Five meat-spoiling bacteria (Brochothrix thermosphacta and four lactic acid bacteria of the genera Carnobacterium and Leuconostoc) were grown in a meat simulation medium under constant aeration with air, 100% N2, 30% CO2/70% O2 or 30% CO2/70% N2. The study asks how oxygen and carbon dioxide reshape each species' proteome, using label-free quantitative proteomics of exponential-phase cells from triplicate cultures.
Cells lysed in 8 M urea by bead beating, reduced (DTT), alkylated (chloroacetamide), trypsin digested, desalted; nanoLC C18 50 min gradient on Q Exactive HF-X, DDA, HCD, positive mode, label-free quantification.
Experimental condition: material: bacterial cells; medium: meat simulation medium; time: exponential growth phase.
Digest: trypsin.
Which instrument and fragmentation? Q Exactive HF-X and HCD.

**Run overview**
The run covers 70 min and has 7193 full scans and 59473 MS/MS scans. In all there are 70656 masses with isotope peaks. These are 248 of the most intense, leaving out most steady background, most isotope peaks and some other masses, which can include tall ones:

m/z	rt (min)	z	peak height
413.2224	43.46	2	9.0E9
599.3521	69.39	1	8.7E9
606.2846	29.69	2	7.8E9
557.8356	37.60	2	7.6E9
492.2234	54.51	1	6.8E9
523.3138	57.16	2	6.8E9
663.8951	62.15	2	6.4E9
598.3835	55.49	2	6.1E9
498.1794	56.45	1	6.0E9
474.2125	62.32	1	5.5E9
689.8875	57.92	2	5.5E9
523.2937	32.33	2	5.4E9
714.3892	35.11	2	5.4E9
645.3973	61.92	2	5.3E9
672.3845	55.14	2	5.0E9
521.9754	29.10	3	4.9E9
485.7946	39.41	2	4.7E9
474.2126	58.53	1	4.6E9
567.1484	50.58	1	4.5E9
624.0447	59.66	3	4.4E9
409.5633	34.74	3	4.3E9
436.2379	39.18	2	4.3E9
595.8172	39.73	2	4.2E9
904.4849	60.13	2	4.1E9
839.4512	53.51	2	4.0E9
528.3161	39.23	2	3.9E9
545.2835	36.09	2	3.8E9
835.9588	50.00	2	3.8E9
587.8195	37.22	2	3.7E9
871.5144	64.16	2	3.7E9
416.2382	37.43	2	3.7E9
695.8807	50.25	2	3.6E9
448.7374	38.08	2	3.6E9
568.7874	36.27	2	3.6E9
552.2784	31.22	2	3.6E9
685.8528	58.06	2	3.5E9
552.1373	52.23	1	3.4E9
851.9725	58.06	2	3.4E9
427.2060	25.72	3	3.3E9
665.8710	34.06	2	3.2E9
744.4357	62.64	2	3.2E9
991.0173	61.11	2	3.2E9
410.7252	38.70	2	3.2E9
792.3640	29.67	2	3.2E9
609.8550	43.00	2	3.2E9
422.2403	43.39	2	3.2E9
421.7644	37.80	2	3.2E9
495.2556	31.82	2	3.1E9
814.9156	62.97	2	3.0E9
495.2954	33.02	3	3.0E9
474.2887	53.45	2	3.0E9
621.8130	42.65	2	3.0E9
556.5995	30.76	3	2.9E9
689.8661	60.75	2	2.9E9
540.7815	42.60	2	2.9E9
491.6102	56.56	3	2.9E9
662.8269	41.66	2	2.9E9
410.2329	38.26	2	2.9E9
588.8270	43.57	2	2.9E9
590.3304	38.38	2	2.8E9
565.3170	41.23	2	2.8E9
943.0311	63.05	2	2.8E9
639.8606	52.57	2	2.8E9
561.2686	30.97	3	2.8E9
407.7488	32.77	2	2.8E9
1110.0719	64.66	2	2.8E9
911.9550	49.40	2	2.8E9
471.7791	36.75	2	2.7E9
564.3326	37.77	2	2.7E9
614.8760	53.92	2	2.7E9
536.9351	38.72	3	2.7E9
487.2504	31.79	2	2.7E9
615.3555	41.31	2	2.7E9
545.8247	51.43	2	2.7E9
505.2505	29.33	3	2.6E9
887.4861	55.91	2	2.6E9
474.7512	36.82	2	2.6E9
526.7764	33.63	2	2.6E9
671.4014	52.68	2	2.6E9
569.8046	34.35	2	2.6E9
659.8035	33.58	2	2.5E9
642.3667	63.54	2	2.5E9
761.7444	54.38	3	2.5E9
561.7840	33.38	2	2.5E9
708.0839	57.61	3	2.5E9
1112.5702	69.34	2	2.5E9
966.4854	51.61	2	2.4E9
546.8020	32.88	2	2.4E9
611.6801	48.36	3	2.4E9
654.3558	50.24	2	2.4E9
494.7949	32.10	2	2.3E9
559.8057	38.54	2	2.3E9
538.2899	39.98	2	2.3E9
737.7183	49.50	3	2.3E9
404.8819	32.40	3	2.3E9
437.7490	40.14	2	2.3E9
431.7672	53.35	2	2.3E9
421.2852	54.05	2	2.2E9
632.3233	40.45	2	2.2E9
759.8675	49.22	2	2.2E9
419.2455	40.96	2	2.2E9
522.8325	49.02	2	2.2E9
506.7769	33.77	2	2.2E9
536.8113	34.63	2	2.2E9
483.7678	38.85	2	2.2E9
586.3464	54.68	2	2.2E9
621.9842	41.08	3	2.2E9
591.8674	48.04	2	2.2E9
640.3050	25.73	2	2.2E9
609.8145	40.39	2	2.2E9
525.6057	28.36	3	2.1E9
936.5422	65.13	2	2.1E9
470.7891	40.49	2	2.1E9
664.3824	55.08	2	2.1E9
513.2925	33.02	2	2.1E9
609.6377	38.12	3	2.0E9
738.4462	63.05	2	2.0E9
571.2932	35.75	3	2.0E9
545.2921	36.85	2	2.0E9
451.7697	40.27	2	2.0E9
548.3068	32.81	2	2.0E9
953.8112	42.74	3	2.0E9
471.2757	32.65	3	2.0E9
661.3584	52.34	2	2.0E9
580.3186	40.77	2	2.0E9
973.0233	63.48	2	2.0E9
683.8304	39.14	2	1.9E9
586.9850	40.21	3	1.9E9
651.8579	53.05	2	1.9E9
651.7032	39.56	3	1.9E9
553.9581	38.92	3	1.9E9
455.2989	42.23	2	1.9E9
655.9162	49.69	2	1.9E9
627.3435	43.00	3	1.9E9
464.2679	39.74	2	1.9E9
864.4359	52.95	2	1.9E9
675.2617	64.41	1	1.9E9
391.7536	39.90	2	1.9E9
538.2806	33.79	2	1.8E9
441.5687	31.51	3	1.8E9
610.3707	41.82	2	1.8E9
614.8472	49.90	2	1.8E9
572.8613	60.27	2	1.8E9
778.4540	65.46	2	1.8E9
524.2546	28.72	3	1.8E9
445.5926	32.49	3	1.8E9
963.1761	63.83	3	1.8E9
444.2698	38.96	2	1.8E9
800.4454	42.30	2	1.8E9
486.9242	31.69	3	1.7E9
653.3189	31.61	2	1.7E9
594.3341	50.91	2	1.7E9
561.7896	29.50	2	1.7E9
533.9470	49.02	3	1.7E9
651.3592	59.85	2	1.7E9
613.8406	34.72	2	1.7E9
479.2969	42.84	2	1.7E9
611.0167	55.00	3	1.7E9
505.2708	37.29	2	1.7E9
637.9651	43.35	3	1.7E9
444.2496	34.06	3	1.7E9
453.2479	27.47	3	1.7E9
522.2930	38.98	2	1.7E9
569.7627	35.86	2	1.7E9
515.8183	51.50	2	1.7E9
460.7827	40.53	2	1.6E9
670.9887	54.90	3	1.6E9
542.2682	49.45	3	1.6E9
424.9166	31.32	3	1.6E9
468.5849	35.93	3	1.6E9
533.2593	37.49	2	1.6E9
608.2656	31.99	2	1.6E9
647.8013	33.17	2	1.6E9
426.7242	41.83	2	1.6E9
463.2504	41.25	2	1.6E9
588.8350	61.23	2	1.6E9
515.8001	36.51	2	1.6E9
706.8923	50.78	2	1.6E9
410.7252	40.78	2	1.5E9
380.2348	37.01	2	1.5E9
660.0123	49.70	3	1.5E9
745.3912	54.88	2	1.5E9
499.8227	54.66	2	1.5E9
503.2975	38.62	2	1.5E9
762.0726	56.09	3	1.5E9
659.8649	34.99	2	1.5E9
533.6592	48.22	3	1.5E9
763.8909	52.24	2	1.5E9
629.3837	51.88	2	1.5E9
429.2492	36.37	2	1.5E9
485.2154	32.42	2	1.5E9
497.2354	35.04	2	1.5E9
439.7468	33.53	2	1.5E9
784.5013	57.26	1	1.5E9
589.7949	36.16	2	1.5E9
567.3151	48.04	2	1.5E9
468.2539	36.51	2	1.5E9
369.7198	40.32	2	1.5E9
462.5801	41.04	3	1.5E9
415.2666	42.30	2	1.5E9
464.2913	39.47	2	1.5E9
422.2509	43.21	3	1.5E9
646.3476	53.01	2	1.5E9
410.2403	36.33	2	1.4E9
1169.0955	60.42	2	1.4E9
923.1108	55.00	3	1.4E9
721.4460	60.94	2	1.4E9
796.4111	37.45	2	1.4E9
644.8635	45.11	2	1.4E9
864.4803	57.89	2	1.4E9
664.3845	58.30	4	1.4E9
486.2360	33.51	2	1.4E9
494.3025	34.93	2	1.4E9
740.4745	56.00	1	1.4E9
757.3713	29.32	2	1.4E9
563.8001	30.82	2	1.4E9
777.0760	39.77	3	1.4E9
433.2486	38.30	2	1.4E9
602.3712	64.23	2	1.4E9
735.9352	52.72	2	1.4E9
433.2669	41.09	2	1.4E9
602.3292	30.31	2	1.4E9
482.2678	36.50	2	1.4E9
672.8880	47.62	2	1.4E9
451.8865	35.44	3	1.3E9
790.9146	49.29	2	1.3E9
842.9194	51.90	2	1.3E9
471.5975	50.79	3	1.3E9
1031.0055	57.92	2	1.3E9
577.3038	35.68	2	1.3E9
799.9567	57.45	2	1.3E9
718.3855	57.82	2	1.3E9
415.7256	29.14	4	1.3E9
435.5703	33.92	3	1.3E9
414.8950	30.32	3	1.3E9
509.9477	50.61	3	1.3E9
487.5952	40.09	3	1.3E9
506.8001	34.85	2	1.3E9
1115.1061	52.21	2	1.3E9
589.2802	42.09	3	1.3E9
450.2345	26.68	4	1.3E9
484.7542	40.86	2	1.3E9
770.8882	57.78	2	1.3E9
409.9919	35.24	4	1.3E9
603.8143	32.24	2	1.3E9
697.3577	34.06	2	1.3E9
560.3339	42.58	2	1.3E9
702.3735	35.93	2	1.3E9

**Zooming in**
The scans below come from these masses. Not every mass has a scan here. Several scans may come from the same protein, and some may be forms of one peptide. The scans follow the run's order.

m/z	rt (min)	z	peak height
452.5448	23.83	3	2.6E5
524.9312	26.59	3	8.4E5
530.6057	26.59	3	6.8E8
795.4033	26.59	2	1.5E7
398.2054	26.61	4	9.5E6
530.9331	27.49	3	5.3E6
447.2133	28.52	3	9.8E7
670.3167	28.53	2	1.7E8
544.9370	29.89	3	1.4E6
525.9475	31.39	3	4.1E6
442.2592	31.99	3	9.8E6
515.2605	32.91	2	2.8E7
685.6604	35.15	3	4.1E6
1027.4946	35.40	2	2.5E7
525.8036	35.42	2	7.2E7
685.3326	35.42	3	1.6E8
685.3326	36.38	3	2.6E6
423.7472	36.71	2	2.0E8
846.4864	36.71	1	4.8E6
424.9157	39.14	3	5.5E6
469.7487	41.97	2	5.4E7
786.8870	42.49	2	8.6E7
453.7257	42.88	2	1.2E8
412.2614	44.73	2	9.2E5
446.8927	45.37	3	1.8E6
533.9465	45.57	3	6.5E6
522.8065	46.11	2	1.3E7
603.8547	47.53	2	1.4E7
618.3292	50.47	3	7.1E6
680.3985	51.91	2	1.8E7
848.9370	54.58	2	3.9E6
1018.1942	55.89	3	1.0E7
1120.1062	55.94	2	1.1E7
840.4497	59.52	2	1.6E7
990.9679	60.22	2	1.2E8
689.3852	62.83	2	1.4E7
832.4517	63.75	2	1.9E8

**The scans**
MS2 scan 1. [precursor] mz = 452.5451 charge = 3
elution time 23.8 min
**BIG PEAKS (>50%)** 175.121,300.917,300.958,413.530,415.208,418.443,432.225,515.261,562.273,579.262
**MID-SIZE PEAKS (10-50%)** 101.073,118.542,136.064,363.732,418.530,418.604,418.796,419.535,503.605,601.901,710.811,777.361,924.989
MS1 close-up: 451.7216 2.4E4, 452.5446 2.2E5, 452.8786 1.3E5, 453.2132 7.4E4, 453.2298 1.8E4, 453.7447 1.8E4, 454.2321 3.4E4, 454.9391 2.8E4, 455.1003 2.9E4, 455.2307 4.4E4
Annotated peaks: y1 +R 175.12, y3 +QE 432.23, y4 +M(ox) 579.26, b4 562.27, b6 +SQ 777.36, y4-CH4SO 515.26, Q immonium 101.07
Call: ERFESQM(ox)QER [90%]
From: Lysine--tRNA ligase (lysS, A0A5F0MW90)

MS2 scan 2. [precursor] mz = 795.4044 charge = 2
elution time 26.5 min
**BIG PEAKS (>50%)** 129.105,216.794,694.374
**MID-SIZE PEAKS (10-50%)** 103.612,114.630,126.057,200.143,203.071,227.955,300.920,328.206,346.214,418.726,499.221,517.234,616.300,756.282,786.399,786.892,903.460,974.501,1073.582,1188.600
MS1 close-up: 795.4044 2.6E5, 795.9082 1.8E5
Annotated peaks: y3 +QAK 346.21, y8 903.46, y9 +A 974.50, y10 +V 1073.58, y11 +D 1188.60, y13²⁺ +AK 694.37, b2 +SD 203.07, b5 +AKD 517.23, b6 +V 616.30, y1-H2O 129.11, y2-H2O 200.14, b5-H2O 499.22, precursor-H2O²⁺ 786.40, precursor-NH3²⁺ 786.89
Call: SDAKDVANEAKDQAK [90%]
From: General stress protein (CKN69_12840, A0A5F0MDC3)

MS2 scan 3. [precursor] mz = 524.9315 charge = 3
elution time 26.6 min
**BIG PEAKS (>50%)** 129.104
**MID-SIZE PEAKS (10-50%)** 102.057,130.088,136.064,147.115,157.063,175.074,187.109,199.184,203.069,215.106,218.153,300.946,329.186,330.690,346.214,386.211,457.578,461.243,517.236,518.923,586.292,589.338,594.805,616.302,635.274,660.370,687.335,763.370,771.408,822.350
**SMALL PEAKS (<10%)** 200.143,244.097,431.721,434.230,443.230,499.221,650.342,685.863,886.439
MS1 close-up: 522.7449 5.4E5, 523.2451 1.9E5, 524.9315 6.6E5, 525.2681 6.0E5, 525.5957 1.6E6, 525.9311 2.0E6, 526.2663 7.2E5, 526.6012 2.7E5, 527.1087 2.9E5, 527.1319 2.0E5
Compared with scan 2, the neutral mass is about 17.02 Da lighter. Shared peaks include scan 2's b2, b5, b6 and y3. Shifted by that mass, divided by the ion's charge: scan 2's y8 to 886.44, y13²⁺ to 685.86.
Annotated peaks: y1 +K 147.12, y2 +A 218.15, y3 +Q 346.21, y4 +D 461.24, y5 +K 589.34, y6 +A 660.37, y6²⁺ 330.69, y8 +N(-nh3)E 886.44, y11²⁺ +DVA 586.29, y12²⁺ +K 650.34, y13²⁺ +A 685.86, y13³⁺ 457.58, b2 +SD 203.07, b5 +AKD 517.24, b6 +V 616.30, b7 +A 687.34, y1-H2O 129.10, y1-NH3 130.09, y2-H2O 200.14, y3-NH3 329.19, y4-H2O 443.23, y7-H2O 771.41, y7-H2O²⁺ 386.21, b5-H2O 499.22, a2 175.07, precursor-H2O³⁺ 518.92, internal DV-CO 187.11, internal DV 215.11, internal DQ 244.10, E immonium 102.06
Call: SDAKDVAN(-nh3)EAKDQAK [75%]
From: General stress protein (CKN69_12840, A0A5F0MDC3), if the peptide is right

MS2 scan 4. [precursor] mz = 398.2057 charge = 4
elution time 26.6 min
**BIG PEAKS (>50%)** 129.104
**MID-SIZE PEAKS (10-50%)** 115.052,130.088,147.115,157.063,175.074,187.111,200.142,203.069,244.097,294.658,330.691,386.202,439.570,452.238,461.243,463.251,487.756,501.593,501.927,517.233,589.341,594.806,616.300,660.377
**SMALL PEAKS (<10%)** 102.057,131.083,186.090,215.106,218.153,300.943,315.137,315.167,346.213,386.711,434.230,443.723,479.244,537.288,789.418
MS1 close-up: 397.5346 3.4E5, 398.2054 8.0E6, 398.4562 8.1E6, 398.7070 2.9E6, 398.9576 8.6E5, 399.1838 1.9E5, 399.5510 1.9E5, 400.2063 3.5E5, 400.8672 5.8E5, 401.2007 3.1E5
The same neutral mass as scan 2, in a different charge state and at about the same time. Shared peaks include that scan's b2, b5, b6 and y3.
Annotated peaks: y1 +K 147.12, y2 +A 218.15, y3 +Q 346.21, y4 +D 461.24, y5 +K 589.34, y6 +A 660.38, y6²⁺ 330.69, y7 +E 789.42, y8²⁺ +N 452.24, y9²⁺ +A 487.76, y10²⁺ +V 537.29, y11²⁺ +D 594.81, y12³⁺ +K 439.57, y13³⁺ +A 463.25, y14³⁺ +D 501.59, b2 +SD 203.07, b5 +AKD 517.23, b6 +V 616.30, y1-H2O 129.10, y1-NH3 130.09, y2-H2O 200.14, y8-NH3²⁺ 443.72, y9-NH3²⁺ 479.24, a2 175.07, internal AN 186.09, internal DV-CO 187.11, internal DV 215.11, internal NE 244.10, E immonium 102.06, y14³⁺ 13C 501.93
Call: SDAKDVANEAKDQAK [99%]
From: General stress protein (CKN69_12840, A0A5F0MDC3)

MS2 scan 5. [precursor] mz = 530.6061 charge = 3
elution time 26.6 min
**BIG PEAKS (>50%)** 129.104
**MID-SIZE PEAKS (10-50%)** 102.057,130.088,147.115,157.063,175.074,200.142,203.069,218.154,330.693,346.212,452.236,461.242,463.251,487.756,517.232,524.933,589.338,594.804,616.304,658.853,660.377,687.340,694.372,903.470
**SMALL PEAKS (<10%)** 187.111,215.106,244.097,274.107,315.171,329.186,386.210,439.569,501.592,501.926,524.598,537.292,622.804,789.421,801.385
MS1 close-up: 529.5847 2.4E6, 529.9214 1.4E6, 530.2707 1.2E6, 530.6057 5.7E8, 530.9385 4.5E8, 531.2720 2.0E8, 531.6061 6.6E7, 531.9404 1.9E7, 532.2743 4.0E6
Same neutral mass as scan 2, at another charge and at about the same time. Recurring here: that scan's b2, b5, b6, y3, y8 and y13²⁺.
Annotated peaks: y1 +K 147.12, y2 +A 218.15, y3 +Q 346.21, y4 +D 461.24, y5 +K 589.34, y6 +A 660.38, y6²⁺ 330.69, y7 +E 789.42, y8 +N 903.47, y8²⁺ 452.24, y9²⁺ +A 487.76, y10²⁺ +V 537.29, y11²⁺ +D 594.80, y12²⁺ +K 658.85, y12³⁺ 439.57, y13²⁺ +A 694.37, y13³⁺ 463.25, y14³⁺ +D 501.59, b2 +SD 203.07, b3 +A 274.11, b5 +KD 517.23, b6 +V 616.30, b7 +A 687.34, b8 +N 801.39, b12²⁺ 622.80, y1-H2O 129.10, y1-NH3 130.09, y2-H2O 200.14, y3-NH3 329.19, y7-H2O²⁺ 386.21, a2 175.07, precursor-H2O³⁺ 524.60, precursor-NH3³⁺ 524.93, internal DV-CO 187.11, internal DV 215.11, internal NE 244.10, internal DAK 315.17, E immonium 102.06, y14³⁺ 13C 501.93
Call: SDAKDVANEAKDQAK [99%]
From: General stress protein (CKN69_12840, A0A5F0MDC3)

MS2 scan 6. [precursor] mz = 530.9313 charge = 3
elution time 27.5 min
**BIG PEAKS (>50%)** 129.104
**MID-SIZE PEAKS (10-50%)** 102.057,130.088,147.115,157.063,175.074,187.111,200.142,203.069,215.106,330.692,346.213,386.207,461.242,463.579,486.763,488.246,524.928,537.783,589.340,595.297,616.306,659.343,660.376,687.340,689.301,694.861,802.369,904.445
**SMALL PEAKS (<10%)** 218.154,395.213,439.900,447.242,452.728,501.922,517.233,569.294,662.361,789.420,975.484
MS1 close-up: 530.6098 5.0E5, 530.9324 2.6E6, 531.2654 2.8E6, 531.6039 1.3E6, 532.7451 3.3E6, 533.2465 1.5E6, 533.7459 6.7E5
Relative to scan 5, this peptide measures about 0.98 Da heavier. The peaks in common include that scan's y1, y2, y3, y4, y5, y6, y6²⁺ and y7. Shifted by that mass, divided by the ion's charge: scan 5's b8 to 802.37, y8 to 904.45, y8²⁺ to 452.73, y9²⁺ to 488.25, y10²⁺ to 537.78.
Annotated peaks: y1 +K 147.12, y2 +A 218.15, y3 +Q 346.21, y4 +D 461.24, y5 +K 589.34, y6 +A 660.38, y6²⁺ 330.69, y7 +E 789.42, y7²⁺ 395.21, y8 +N(deam) 904.45, y8²⁺ 452.73, y9 +A 975.48, y9²⁺ 488.25, y10²⁺ +V 537.78, y11²⁺ +D 595.30, y12²⁺ +K 659.34, y12³⁺ 439.90, y13²⁺ +A 694.86, y13³⁺ 463.58, y14³⁺ +D 501.92, b2 +SD 203.07, b5 +AKD 517.23, b6 +V 616.31, b7 +A 687.34, b8 +N(deam) 802.37, y1-H2O 129.10, y1-NH3 130.09, y2-H2O 200.14, y7-H2O²⁺ 386.21, a2 175.07, precursor-H2O³⁺ 524.93, internal DV-CO 187.11, internal DV 215.11, E immonium 102.06
Call: SDAKDVAN(deam)EAKDQAK [99%]
From: General stress protein (CKN69_12840, A0A5F0MDC3)

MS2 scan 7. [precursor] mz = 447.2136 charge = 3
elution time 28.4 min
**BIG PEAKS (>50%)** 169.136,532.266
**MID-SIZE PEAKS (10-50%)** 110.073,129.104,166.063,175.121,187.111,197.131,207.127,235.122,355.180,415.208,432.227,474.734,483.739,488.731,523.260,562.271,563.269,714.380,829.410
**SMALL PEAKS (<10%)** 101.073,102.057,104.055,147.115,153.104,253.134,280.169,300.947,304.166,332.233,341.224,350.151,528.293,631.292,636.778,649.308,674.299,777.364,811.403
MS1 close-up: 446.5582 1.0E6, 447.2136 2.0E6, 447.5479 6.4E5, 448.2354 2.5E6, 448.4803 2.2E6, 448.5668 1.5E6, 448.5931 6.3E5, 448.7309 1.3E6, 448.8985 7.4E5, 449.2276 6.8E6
Compared with scan 1, this peptide measures about 15.99 Da lighter. Shared peaks include scan 1's b4, b6, y1 and y3. Moved by the same mass: scan 1's y4 to 563.27.
Annotated peaks: y1 +R 175.12, y2 +E 304.17, y3 +Q 432.23, y4 +M 563.27, b4 562.27, b5 +S 649.31, b6 +Q 777.36, y5-NH3 674.30, b5-H2O 631.29, a1 102.06, Q immonium 101.07, M immonium 104.06
Call: ERFESQMQER [99%]
From: Lysine--tRNA ligase (lysS, A0A5F0MW90)

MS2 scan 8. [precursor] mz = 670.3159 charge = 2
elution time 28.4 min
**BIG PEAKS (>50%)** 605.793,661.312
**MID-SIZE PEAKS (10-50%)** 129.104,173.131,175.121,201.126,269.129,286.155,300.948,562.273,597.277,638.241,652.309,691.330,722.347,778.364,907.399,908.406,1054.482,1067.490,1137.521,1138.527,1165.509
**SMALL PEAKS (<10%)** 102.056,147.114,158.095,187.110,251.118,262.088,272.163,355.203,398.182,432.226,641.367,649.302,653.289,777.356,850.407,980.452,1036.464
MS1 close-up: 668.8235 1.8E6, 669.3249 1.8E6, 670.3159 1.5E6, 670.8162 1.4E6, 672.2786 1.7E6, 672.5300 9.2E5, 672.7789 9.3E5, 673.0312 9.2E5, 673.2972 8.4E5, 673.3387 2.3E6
Same neutral mass as scan 7, at another charge and at about the same time. Recurring here: that scan's b4, b5, b6, y1 and y3.
Annotated peaks: y1 +R 175.12, y3 +QE 432.23, y5 +QM 691.33, y6 +S 778.36, y7 +E 907.40, y8 +F 1054.48, y9²⁺ +R 605.79, b2 +ER 286.16, b4 +FE 562.27, b5 +S 649.30, b6 +Q 777.36, b7 +M 908.41, b8 +Q 1036.46, b9 +E 1165.51, y1-NH3 158.10, y9-NH3²⁺ 597.28, b2-NH3 269.13, a1 102.06, a9 1137.52, precursor-H2O²⁺ 661.31
Call: ERFESQMQER [99%]
From: Lysine--tRNA ligase (lysS, A0A5F0MW90)

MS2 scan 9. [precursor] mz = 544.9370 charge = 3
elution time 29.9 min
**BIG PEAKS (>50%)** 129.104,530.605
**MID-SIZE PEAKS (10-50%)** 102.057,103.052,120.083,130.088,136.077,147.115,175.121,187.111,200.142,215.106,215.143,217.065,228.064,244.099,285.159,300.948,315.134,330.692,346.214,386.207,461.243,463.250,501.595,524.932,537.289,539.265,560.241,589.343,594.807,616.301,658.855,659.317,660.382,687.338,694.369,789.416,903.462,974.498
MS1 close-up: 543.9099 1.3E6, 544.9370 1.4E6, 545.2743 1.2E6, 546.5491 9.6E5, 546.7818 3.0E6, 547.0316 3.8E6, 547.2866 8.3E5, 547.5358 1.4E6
Against scan 5, this peptide measures about 42.99 Da heavier. The peaks in common include that scan's y7, y8, y10²⁺, y11²⁺, y12²⁺, y13²⁺, y13³⁺ and y14³⁺.
Annotated peaks: y1 +K 147.12, y3 +QA 346.21, y4 +D 461.24, y5 +K 589.34, y6 +A 660.38, y6²⁺ 330.69, y7 +E 789.42, y8 +N 903.46, y9 +A 974.50, y10²⁺ +V 537.29, y11²⁺ +D 594.81, y12²⁺ +K 658.86, y13²⁺ +A 694.37, y13³⁺ 463.25, y14³⁺ +D 501.60, b5 560.24, b6 +V 659.32, y1-H2O 129.10, y1-NH3 130.09, y2-H2O 200.14, y7-H2O²⁺ 386.21, b2-H2O 228.06, a1 103.05, precursor-NH3³⁺ 539.27, internal VAN 285.16, internal ANE 315.13, E immonium 102.06
Call: (carb)-SDAKDVANEAKDQAK [90%]
From: General stress protein (CKN69_12840, A0A5F0MDC3)

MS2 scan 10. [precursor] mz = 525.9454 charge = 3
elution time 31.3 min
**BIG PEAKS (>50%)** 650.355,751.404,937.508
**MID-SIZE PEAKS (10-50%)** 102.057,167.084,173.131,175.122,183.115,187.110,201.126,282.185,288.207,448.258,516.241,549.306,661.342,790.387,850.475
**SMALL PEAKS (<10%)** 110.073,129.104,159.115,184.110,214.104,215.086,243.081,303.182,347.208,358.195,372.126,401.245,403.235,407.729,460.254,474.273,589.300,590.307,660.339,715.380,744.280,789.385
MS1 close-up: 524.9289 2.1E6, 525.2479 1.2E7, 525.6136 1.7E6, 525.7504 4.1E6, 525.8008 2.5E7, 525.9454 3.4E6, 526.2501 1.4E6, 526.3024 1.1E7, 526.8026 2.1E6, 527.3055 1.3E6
Annotated peaks: no assignments
Call: no peptide assigned

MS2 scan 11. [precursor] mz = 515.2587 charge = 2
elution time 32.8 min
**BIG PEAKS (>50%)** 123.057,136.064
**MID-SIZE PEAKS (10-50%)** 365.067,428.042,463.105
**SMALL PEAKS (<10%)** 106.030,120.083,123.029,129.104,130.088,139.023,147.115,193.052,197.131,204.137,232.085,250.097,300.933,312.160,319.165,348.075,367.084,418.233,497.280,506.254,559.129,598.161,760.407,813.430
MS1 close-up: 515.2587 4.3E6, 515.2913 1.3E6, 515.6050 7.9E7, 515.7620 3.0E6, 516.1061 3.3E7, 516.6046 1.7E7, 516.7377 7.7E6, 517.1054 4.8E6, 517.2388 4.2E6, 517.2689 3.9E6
Annotated peaks: y1 +K 147.12, y6 813.43, y1-NH3 130.09, precursor-H2O²⁺ 506.25, F immonium 120.08
Call: ESFDRFTK [90%]
From: Lysine--tRNA ligase (lysS, A0A5F0MW90)

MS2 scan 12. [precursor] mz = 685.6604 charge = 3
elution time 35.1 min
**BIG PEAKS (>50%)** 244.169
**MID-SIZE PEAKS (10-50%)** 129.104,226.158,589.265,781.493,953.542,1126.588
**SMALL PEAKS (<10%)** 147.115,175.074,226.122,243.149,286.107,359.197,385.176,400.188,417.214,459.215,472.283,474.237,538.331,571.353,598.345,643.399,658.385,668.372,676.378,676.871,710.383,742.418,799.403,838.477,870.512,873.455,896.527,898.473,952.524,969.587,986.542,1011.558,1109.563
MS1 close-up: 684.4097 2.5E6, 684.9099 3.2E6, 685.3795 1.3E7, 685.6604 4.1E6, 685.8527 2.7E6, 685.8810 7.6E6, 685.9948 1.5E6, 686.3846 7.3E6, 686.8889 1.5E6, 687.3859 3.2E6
Annotated peaks: y5 643.40, y7 +N(deam)D 873.46, y8 +L 986.54
Call: SHETNNQEELN(deam)DQLQVR [45%]
From: Lysine--tRNA ligase (lysS, A0A5F0MW90), if the peptide is right

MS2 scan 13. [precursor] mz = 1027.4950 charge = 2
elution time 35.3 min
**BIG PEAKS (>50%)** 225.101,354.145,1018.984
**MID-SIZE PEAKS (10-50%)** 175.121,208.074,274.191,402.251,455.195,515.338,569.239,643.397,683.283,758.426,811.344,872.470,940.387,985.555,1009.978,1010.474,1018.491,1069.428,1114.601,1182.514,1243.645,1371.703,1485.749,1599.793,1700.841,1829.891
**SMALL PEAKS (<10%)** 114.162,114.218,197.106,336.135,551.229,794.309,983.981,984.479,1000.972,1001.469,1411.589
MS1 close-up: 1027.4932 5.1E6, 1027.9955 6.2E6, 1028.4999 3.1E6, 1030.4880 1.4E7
Annotated peaks: y1 +R 175.12, y2 +V 274.19, y3 +Q 402.25, y4 +L 515.34, y5 +Q 643.40, y6 +D 758.43, y7 +N 872.47, y8 +L 985.56, y9 +E 1114.60, y10 +E 1243.65, y11 +Q 1371.70, y12 +N 1485.75, y13 +N 1599.79, y14 +T 1700.84, y15 +E 1829.89, y16²⁺ +H 983.98, b2 +SH 225.10, b3 +E 354.15, b4 +T 455.20, b5 +N 569.24, b6 +N 683.28, b7 +Q 811.34, b8 +E 940.39, b9 +E 1069.43, b10 +L 1182.51, b12 +ND 1411.59, b3-H2O 336.14, b5-H2O 551.23, a2 197.11, precursor-H2O²⁺ 1018.49, precursor-NH3²⁺ 1018.98, y16²⁺ 13C 984.48
Call: SHETNNQEELNDQLQVR [99%]
From: Lysine--tRNA ligase (lysS, A0A5F0MW90)

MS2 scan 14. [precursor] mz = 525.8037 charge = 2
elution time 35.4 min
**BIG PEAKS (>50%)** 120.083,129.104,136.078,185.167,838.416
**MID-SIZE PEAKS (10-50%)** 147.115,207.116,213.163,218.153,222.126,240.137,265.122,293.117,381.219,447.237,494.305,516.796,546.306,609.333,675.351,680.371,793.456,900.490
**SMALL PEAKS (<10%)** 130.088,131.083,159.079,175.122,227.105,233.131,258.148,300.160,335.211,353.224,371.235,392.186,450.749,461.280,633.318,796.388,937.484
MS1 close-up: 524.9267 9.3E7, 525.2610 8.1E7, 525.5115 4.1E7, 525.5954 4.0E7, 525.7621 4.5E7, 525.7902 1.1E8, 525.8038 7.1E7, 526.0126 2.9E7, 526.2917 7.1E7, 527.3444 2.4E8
Annotated peaks: y1 +K 147.12, y2 +A 218.15, y3 +Y 381.22, y4 +L 494.31, y5 +D 609.33, y6 +A 680.37, y7 +L 793.46, y8²⁺ +K 461.28, b2 +EK 258.15, b3 +L 371.24, y1-H2O 129.10, y1-NH3 130.09, b2-H2O 240.14, b3-H2O 353.22, precursor-H2O²⁺ 516.80, internal LAD 300.16, internal DLY 392.19, Y immonium 136.08
Call: EKLADLYAK [99%]
From: Lysine--tRNA ligase (lysS, A0A5F0MW90)
Probable second peptide in the scan: LVYEVGTNR/2 at m/z 525.79, with y1 175.12, b2 213.16, y4 447.24, y5 546.31, y6 675.35, y7 838.42, y8 937.48

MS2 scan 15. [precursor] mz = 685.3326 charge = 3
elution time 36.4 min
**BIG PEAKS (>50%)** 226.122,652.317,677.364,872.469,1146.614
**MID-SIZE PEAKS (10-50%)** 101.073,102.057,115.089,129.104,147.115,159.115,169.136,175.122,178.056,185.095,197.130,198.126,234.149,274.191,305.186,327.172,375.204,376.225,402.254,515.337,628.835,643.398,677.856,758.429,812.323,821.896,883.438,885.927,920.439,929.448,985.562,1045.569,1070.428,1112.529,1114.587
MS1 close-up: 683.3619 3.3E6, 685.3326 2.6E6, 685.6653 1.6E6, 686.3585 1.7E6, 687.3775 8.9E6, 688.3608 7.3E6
Same neutral mass as scan 13, in a different charge state. The peaks in common include scan 13's y2, y3, y4, y5, y6, y7, y8 and y9.
Annotated peaks: y1 +R 175.12, y2 +V 274.19, y3 +Q 402.25, y4 +L 515.34, y5 +Q 643.40, y6 +D 758.43, y7 +N 872.47, y8 +L 985.56, y9 +E 1114.59, y11-NH3²⁺ 677.86, Q immonium 101.07, E immonium 102.06
Call: SHETNNQEELNDQLQVR [99%]
From: Lysine--tRNA ligase (lysS, A0A5F0MW90)

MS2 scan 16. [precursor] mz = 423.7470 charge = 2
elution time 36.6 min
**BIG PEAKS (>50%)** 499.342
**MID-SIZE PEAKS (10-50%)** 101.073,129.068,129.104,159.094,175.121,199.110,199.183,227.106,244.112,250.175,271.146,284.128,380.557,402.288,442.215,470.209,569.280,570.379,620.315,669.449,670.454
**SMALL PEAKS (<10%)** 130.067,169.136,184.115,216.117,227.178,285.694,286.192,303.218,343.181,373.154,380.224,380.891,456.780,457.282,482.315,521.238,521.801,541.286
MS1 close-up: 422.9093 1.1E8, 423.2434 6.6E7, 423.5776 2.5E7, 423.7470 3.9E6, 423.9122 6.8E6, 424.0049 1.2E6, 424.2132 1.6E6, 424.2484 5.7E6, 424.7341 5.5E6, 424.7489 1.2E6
Annotated peaks: y5 521.24, y6 +V 620.32, b2 +LI 227.18, a2 199.18
Call: LIVGGMEK [90%]
From: Lysine--tRNA ligase (lysS, A0A5F0MW90)

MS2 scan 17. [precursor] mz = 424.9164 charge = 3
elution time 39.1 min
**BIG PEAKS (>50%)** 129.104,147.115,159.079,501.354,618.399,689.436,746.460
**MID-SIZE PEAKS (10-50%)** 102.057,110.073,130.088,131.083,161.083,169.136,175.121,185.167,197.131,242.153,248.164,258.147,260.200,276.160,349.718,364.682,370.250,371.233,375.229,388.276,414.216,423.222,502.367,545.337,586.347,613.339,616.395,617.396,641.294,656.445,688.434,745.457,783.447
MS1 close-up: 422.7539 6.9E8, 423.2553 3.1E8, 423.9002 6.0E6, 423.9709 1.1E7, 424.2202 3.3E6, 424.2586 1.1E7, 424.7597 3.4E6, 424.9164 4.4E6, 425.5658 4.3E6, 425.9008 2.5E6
Annotated peaks: y1 +R 175.12, b5 613.34, b7 +AV 783.45
Call: RKAQEAVLAMR [45%]
From: Penicillin-binding protein (KII88_04440, A0AB35FZD1, Leuconostoc gelidum), if the peptide is right

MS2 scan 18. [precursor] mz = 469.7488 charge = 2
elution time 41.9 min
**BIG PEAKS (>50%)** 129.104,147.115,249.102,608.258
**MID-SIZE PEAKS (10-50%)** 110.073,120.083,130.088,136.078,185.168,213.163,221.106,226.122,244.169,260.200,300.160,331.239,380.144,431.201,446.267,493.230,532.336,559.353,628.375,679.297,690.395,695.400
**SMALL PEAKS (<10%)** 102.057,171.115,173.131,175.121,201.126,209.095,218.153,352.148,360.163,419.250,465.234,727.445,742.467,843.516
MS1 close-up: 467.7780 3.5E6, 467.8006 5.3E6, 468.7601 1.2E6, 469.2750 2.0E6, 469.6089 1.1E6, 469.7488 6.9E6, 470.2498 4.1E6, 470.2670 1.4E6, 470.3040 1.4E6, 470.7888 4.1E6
Annotated peaks: y1 +K 147.12, y2 +I 260.20, y3 +A 331.24, y4 +D 446.27, y5 +L 559.35, y6 +M 690.40, b2 +(pyro)-QH 249.10, b3 +M 380.14, b4 +L 493.23, b5 +D 608.26, b6 +A 679.30, y1-H2O 129.10, y1-NH3 130.09, a2 221.11, a3 352.15, a4 465.23, internal LDA 300.16, internal MLD 360.16, internal MLDA 431.20, H immonium 110.07
Call: (pyro)-QHMLDAIK [99%]
From: Lysine--tRNA ligase (lysS, A0A5F0MW90)

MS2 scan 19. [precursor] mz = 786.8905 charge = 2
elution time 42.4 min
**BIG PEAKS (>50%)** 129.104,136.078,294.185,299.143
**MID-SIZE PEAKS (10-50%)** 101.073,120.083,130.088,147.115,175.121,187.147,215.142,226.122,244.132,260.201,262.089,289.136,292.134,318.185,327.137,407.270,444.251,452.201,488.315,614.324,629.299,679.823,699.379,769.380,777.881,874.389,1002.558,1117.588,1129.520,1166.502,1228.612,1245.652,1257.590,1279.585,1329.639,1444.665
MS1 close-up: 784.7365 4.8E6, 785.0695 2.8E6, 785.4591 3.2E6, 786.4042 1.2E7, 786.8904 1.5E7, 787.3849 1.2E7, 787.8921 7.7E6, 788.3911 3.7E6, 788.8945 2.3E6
Annotated peaks: y1 +K 147.12, y2 +F 294.19, y3 +I 407.27, y5 +YE 699.38, y9 1129.52, y11 +TV 1329.64, y12 +D 1444.67, b2 +KD 244.13, b4 +TV 444.25, b8 874.39, b10 +YE 1166.50, b11 +I 1279.59, y1-H2O 129.10, y1-NH3 130.09, b2-H2O 226.12, precursor-H2O²⁺ 777.88, F immonium 120.08, Y immonium 136.08
Call: KDTVGEEDYEIFK [90%]
From: Lysine--tRNA ligase (lysS, A0A5F0MW90)

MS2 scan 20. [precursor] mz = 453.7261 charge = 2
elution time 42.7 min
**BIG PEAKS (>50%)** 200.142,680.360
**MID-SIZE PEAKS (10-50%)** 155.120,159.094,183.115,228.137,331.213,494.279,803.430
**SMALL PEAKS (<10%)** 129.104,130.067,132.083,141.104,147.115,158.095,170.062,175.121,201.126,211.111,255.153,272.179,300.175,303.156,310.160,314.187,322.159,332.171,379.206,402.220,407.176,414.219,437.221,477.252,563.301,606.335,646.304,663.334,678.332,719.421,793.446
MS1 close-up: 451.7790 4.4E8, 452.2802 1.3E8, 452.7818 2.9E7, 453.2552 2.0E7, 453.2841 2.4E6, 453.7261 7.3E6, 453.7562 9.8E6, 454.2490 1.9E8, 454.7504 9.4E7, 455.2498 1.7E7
Annotated peaks: y1 +R 175.12, y5 563.30, y6 +D 678.33, y1-NH3 158.10, b2-H2O 211.11, a2 201.13
Call: DIDPFGSR [55%]
From: Lysine--tRNA ligase (lysS, A0A5F0MW90), if the peptide is right

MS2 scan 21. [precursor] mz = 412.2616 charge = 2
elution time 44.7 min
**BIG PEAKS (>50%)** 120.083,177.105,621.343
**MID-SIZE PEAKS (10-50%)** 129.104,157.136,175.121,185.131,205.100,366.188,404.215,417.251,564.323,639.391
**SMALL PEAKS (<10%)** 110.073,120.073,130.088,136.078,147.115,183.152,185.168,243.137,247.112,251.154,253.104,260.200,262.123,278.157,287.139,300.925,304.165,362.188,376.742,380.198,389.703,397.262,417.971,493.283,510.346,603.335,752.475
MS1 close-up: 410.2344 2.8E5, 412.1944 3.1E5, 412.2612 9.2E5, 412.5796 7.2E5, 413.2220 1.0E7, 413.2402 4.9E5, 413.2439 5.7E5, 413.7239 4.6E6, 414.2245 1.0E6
Annotated peaks: y1 +K 147.12, y2 +L 260.20, y3 +H 397.26, y4 +L 510.35, y5 +E 639.39, y6 +L 752.48, y6²⁺ 376.74, b2 +AL 185.13, b5 +ELH 564.32, y1-H2O 129.10, y1-NH3 130.09, a2 157.14, internal ELH-H2O 362.19, internal ELH 380.20, internal LELH 493.28, H immonium 110.07
Call: ALELHLK [99%]
From: Lysine--tRNA ligase (lysS, A0A5F0MW90)

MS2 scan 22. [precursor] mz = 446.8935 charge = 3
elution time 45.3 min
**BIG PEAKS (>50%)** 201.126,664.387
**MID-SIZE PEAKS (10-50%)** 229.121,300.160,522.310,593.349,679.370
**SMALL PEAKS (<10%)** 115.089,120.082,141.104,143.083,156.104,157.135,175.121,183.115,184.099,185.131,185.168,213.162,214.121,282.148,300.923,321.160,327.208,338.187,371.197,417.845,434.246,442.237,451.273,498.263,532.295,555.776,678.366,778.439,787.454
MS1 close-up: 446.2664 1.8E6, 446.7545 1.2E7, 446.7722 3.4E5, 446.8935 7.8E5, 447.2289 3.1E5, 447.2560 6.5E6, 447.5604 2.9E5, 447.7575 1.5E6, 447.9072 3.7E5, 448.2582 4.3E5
Annotated peaks: no assignments
Call: unassigned

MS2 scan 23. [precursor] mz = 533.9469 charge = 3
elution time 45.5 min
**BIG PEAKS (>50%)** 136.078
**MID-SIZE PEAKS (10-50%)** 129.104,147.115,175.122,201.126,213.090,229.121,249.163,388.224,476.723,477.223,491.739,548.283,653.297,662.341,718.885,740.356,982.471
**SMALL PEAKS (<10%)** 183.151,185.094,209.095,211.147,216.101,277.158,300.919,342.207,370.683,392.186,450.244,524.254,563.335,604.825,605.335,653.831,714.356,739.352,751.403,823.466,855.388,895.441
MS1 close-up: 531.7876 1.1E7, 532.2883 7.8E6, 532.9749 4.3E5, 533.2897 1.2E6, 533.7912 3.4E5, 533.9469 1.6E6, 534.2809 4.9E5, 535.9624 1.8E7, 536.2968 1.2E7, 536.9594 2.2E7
Annotated peaks: y1 +R 175.12, y4 +SFD 524.25, y5 +E 653.30, y7 +NK 895.44, y8 +S 982.47, y8²⁺ 491.74, y9²⁺ +I 548.28, y10²⁺ +L 604.83, y11²⁺ +D 662.34, y12²⁺ +L 718.89, b2 +YL 277.16, b3 +D 392.19, y11-NH3²⁺ 653.83, a2 249.16, internal IS 201.13, internal LD 229.12, internal LDL 342.21, Y immonium 136.08
Call: YLDLISNKESFDR [99%]
From: Lysine--tRNA ligase (lysS, A0A5F0MW90)

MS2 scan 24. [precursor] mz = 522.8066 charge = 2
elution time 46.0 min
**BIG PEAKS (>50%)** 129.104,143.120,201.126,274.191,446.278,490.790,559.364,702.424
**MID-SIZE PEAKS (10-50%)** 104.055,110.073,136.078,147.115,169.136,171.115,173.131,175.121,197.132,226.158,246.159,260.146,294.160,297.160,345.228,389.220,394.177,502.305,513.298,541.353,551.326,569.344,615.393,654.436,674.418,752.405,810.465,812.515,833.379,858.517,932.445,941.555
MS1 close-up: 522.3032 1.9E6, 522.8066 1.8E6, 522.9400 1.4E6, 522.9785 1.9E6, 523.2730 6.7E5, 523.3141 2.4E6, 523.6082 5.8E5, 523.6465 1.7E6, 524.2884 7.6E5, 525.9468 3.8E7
Annotated peaks: y1 +R 175.12, y2 +V 274.19, y3 +D 389.22, y4 +L 502.31, y5 +I 615.39, y6 +S 702.42, y8 +GV 858.52, b8-H2O 752.41, precursor-H2O²⁺ 513.30
Call: QGGVSILDVR with an M+1 precursor [90%]
From: Rhodanese-like domain-containing protein (CKN69_03540, A0A5F0MGP4)

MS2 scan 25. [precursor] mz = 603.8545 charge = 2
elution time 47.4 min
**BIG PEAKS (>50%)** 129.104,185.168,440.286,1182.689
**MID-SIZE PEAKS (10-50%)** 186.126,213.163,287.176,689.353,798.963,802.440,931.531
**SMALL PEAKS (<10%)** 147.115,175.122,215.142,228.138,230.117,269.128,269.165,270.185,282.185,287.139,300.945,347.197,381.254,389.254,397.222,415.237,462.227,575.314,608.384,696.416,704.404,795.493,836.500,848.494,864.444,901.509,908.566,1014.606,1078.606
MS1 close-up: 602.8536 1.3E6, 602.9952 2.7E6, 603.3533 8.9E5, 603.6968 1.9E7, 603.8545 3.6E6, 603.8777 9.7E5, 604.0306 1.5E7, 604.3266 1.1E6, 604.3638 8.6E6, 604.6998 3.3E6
Annotated peaks: y1 +R 175.12, y3 +TL 389.25, y6 +SID 704.40, y8 +NI 931.53, y9 +F 1078.61
Call: KFNISIDTLR [45%]; alternatively KFNLSIDTLR [45%]
From: MerR family transcriptional regulator (MX635_00615, A0AAW8R542)
Probable second peptide in the scan: IVGATGKPALVLNIDAEK/3 at m/z 603.70, with y1 147.12, b2 213.16, b3 270.19, y3 347.20, y4 462.23, y5 575.31, y6 689.35, y7 802.44, y8 901.51, b10 908.57, y11 1182.69

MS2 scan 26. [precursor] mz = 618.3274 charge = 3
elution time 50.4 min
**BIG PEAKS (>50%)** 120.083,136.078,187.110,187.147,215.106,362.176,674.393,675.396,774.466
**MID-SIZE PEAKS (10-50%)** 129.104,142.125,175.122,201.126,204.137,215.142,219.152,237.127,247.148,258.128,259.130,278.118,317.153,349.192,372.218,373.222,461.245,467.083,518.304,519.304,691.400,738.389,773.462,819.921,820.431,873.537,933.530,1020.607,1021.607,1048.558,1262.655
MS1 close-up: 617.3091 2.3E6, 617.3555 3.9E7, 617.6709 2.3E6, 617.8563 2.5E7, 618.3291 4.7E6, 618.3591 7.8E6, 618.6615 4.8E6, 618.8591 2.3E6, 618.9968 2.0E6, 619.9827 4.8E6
Annotated peaks: y1 +R 175.12, y5 691.40, y7 +LE 933.53, y8 +D 1048.56, y10 +DV 1262.66, y13²⁺ +GGV 738.39, y14²⁺ +Y 819.92, b2 +IT 215.14, a2 187.15, internal YGG 278.12, Y immonium 136.08
Call: ITYGGVDVDLETTWKR [99%]
From: Lysine--tRNA ligase (lysS, A0A5F0MW90)
Probable second peptide in the scan: DVFVVGVTNVGK/2 at m/z 617.35, with y2 204.14, b2 215.11, b3 362.18, b4 461.25, y5 518.30, y7 674.39, y8 773.46

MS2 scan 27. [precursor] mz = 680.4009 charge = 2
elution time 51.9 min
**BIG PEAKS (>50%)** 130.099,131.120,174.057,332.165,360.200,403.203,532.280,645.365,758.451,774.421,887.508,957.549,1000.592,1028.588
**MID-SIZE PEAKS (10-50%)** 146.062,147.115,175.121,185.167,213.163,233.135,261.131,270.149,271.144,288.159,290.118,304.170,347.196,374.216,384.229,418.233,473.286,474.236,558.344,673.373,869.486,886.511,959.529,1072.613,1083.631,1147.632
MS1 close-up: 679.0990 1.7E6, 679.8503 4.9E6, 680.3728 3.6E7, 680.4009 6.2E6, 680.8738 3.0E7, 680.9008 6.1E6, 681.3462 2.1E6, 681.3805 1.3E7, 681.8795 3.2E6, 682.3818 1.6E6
Annotated peaks: y1 +R 175.12, y5 558.34, y6 +D 673.37, y7 +T 774.42, y8 +L 887.51, y9 +L 1000.59, y10 +M(ox) 1147.63, b2 +LV 213.16, b3 +M(ox) 360.20, b4 +L 473.29, y10-CH4SO 1083.63, a2 185.17, internal AQA 271.14, internal M(ox)LL 374.22, internal AQAI 384.23
Call: LVM(ox)LLTDAQAIR [90%]
From: Lysine--tRNA ligase (lysS, A0A5F0MW90)

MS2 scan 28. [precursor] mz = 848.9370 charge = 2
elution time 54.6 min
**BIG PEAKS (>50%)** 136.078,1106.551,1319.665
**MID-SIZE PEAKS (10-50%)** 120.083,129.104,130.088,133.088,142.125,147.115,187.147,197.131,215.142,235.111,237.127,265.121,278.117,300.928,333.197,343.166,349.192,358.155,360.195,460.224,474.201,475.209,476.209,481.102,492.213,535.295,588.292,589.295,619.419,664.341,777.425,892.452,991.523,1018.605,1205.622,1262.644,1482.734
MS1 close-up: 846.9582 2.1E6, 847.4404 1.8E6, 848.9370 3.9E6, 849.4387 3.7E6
Relative to scan 26, this peptide measures about 156.10 Da lighter. Recurring here: scan 26's b2. Shifted by that mass: that scan's y5 to 535.30 (y4 here), y7 to 777.43 (y6 here), y8 to 892.45 (y7 here), y10 to 1106.55 (y9 here).
Annotated peaks: y1 +K 147.12, y2 +W 333.20, y4 +TT 535.30, y5 +E 664.34, y6 +L 777.43, y7 +D 892.45, y8 +V 991.52, y9 +D 1106.55, y10 +V 1205.62, y11 +G 1262.64, y12 +G 1319.67, y13 +Y 1482.73, b2 +IT 215.14, y1-H2O 129.10, y1-NH3 130.09, b2-H2O 197.13, b3-H2O 360.20, a2 187.15, internal TY-CO 237.13, internal TY 265.12, internal YGG 278.12, Y immonium 136.08
Call: ITYGGVDVDLETTWK [99%]
From: Lysine--tRNA ligase (lysS, A0A5F0MW90)

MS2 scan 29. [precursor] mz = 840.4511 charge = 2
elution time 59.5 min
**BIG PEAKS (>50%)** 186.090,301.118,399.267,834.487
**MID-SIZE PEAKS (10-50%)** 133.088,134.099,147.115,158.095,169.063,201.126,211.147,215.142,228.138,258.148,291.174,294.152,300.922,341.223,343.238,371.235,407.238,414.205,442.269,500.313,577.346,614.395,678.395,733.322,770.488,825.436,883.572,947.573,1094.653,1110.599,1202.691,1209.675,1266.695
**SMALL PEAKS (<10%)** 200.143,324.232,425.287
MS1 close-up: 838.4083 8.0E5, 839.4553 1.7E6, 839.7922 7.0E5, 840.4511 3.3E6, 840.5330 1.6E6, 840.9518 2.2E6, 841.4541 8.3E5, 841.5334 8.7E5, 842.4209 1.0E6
Annotated peaks: y1 +K 147.12, y2 +M(ox) 294.15, y3 +I 407.24, y5 +GI 577.35, y6 +T 678.40, y8 +GV 834.49, y9 +I 947.57, y10 +F 1094.65, y11 +D 1209.68, y12 +G 1266.70, b2 +NA 186.09, b3 +D 301.12, b4 +L 414.21, b7 +GDF 733.32, y3-CH4SO 343.24, y6-CH4SO 614.40, y8-CH4SO 770.49, y9-CH4SO 883.57, y12-CH4SO 1202.69, b2-NH3 169.06, a2 158.10, internal VT 201.13, internal GVT 258.15, internal IGVT 371.24
Call: NADLGDFIGVTGIIM(ox)K [99%]
From: Lysine--tRNA ligase (lysS, A0A5F0MW90)

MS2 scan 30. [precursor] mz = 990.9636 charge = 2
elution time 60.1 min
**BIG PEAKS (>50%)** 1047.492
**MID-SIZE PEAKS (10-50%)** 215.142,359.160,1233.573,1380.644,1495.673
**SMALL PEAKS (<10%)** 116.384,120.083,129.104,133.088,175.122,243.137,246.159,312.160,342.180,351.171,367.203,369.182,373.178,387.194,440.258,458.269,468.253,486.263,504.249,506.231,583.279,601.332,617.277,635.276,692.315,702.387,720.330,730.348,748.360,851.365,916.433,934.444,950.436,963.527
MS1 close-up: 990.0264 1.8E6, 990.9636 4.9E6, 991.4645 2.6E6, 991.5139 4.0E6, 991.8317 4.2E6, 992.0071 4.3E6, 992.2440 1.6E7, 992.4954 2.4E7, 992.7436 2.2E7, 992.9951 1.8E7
Annotated peaks: y1 +R 175.12, y2 +A 246.16, y4 +EE 504.25, y6 +TD 720.33, y7 +M 851.37, y8 +V 950.44, y9 +P 1047.49, y10 +W 1233.57, y11 +F 1380.64, y12 +D 1495.67, b2 +EI 243.14, b4 +SG 387.19, b5 +V 486.26, b7 +DF 748.36, b8 +W 934.44, b3-H2O 312.16, b4-H2O 369.18, b5-H2O 468.25, b6-H2O 583.28, b7-H2O 730.35, b8-H2O 916.43, a2 215.14, a5 458.27, internal SGVD 359.16, F immonium 120.08
Call: EISGVDFWPVMTDEEAR [99%]
From: Lysine--tRNA ligase (lysS, A0A5F0MW90)

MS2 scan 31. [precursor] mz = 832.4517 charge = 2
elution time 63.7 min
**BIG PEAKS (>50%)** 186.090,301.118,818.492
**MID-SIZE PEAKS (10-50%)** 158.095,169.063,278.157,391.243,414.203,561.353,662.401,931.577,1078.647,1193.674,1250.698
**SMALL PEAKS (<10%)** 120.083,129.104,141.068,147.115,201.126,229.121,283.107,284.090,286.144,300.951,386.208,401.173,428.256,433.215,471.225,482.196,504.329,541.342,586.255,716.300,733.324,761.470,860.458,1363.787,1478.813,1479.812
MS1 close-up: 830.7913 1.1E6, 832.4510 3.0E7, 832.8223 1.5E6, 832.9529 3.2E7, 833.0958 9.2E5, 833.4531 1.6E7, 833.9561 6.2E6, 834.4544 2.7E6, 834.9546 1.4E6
Against scan 29, the neutral mass is about 16.00 Da lighter. Shared peaks include that scan's b2, b3, b4, b7 and y1. Shifted by that mass: that scan's y2 to 278.16, y3 to 391.24, y5 to 561.35, y6 to 662.40, y8 to 818.49.
Annotated peaks: y1 +K 147.12, y2 +M 278.16, y3 +I 391.24, y4 +I 504.33, y5 +G 561.35, y6 +T 662.40, y7 +V 761.47, y8 +G 818.49, y9 +I 931.58, y10 +F 1078.65, y11 +D 1193.67, y12 +G 1250.70, y13 +L 1363.79, y14 +D 1478.81, b2 +NA 186.09, b3 +D 301.12, b4 +L 414.20, b5 +G 471.23, b6 +D 586.26, b7 +F 733.32, y1-H2O 129.10, b2-NH3 169.06, b3-H2O 283.11, b3-NH3 284.09, b7-NH3 716.30, a2 158.10, a4 386.21, internal VT 201.13, internal DL 229.12, internal DLG 286.14, internal DLGD 401.17, internal LGDF 433.22, F immonium 120.08, y14 13C 1479.81
Call: NADLGDFIGVTGIIMK [99%]
From: Lysine--tRNA ligase (lysS, A0A5F0MW90)

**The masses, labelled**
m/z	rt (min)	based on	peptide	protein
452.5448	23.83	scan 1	ERFESQM(ox)QER	lysS
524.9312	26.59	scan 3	SDAKDVAN(-nh3)EAKDQAK (uncertain)	General stress protein (A0A5F0MDC3), if the peptide is right
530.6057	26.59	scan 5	SDAKDVANEAKDQAK	General stress protein (A0A5F0MDC3)
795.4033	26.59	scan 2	SDAKDVANEAKDQAK	General stress protein (A0A5F0MDC3)
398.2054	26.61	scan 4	SDAKDVANEAKDQAK	General stress protein (A0A5F0MDC3)
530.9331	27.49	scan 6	SDAKDVAN(deam)EAKDQAK	General stress protein (A0A5F0MDC3)
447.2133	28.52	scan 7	ERFESQMQER	lysS
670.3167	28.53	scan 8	ERFESQMQER	lysS
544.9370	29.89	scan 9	(carb)-SDAKDVANEAKDQAK	General stress protein (A0A5F0MDC3)
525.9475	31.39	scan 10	unlabelled	-
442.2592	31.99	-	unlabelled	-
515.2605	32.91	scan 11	ESFDRFTK	lysS
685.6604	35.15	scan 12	SHETNNQEELN(deam)DQLQVR (only a guess)	lysS, if the peptide is right
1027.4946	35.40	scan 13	SHETNNQEELNDQLQVR	lysS
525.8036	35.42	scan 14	EKLADLYAK	lysS
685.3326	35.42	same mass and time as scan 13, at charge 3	SHETNNQEELNDQLQVR	lysS
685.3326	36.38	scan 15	SHETNNQEELNDQLQVR	lysS
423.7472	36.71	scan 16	LIVGGMEK	lysS
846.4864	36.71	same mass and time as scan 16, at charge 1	LIVGGMEK	lysS
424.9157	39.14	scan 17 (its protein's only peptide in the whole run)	RKAQEAVLAMR (only a guess)	Penicillin-binding protein (A0AB35FZD1), if the peptide is right (rests on one peptide)
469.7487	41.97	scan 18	(pyro)-QHMLDAIK	lysS
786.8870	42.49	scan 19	KDTVGEEDYEIFK	lysS
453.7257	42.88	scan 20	DIDPFGSR (uncertain)	lysS, if the peptide is right
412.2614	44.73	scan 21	ALELHLK	lysS
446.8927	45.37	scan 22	unlabelled	-
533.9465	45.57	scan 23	YLDLISNKESFDR	lysS
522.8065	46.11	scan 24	QGGVSILDVR with an M+1 precursor	Rhodanese-like domain-containing protein (A0A5F0MGP4)
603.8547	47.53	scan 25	KFNISIDTLR (I or L uncertain)	MerR family transcriptional regulator (A0AAW8R542)
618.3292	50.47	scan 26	ITYGGVDVDLETTWKR	lysS
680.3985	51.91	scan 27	LVM(ox)LLTDAQAIR	lysS
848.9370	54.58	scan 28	ITYGGVDVDLETTWK	lysS
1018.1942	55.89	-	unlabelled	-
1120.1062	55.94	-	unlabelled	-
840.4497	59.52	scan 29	NADLGDFIGVTGIIM(ox)K	lysS
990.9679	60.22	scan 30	EISGVDFWPVMTDEEAR	lysS
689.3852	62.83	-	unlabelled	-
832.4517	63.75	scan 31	NADLGDFIGVTGIIMK	lysS

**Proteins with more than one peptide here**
- Scans 1, 7, 8, 11, 13, 14, 15, 16, 18, 19, 21, 23, 26, 27, 28, 29, 30 and 31: 14 peptides of Lysine--tRNA ligase (lysS, A0A5F0MW90). These scans cover residues 2-18, 20-28, 98-126, 167-182, 235-241, 243-250, 307-347, 433-442 and 477-488 of its 499 residues. Scans 12 and 20 may belong here too.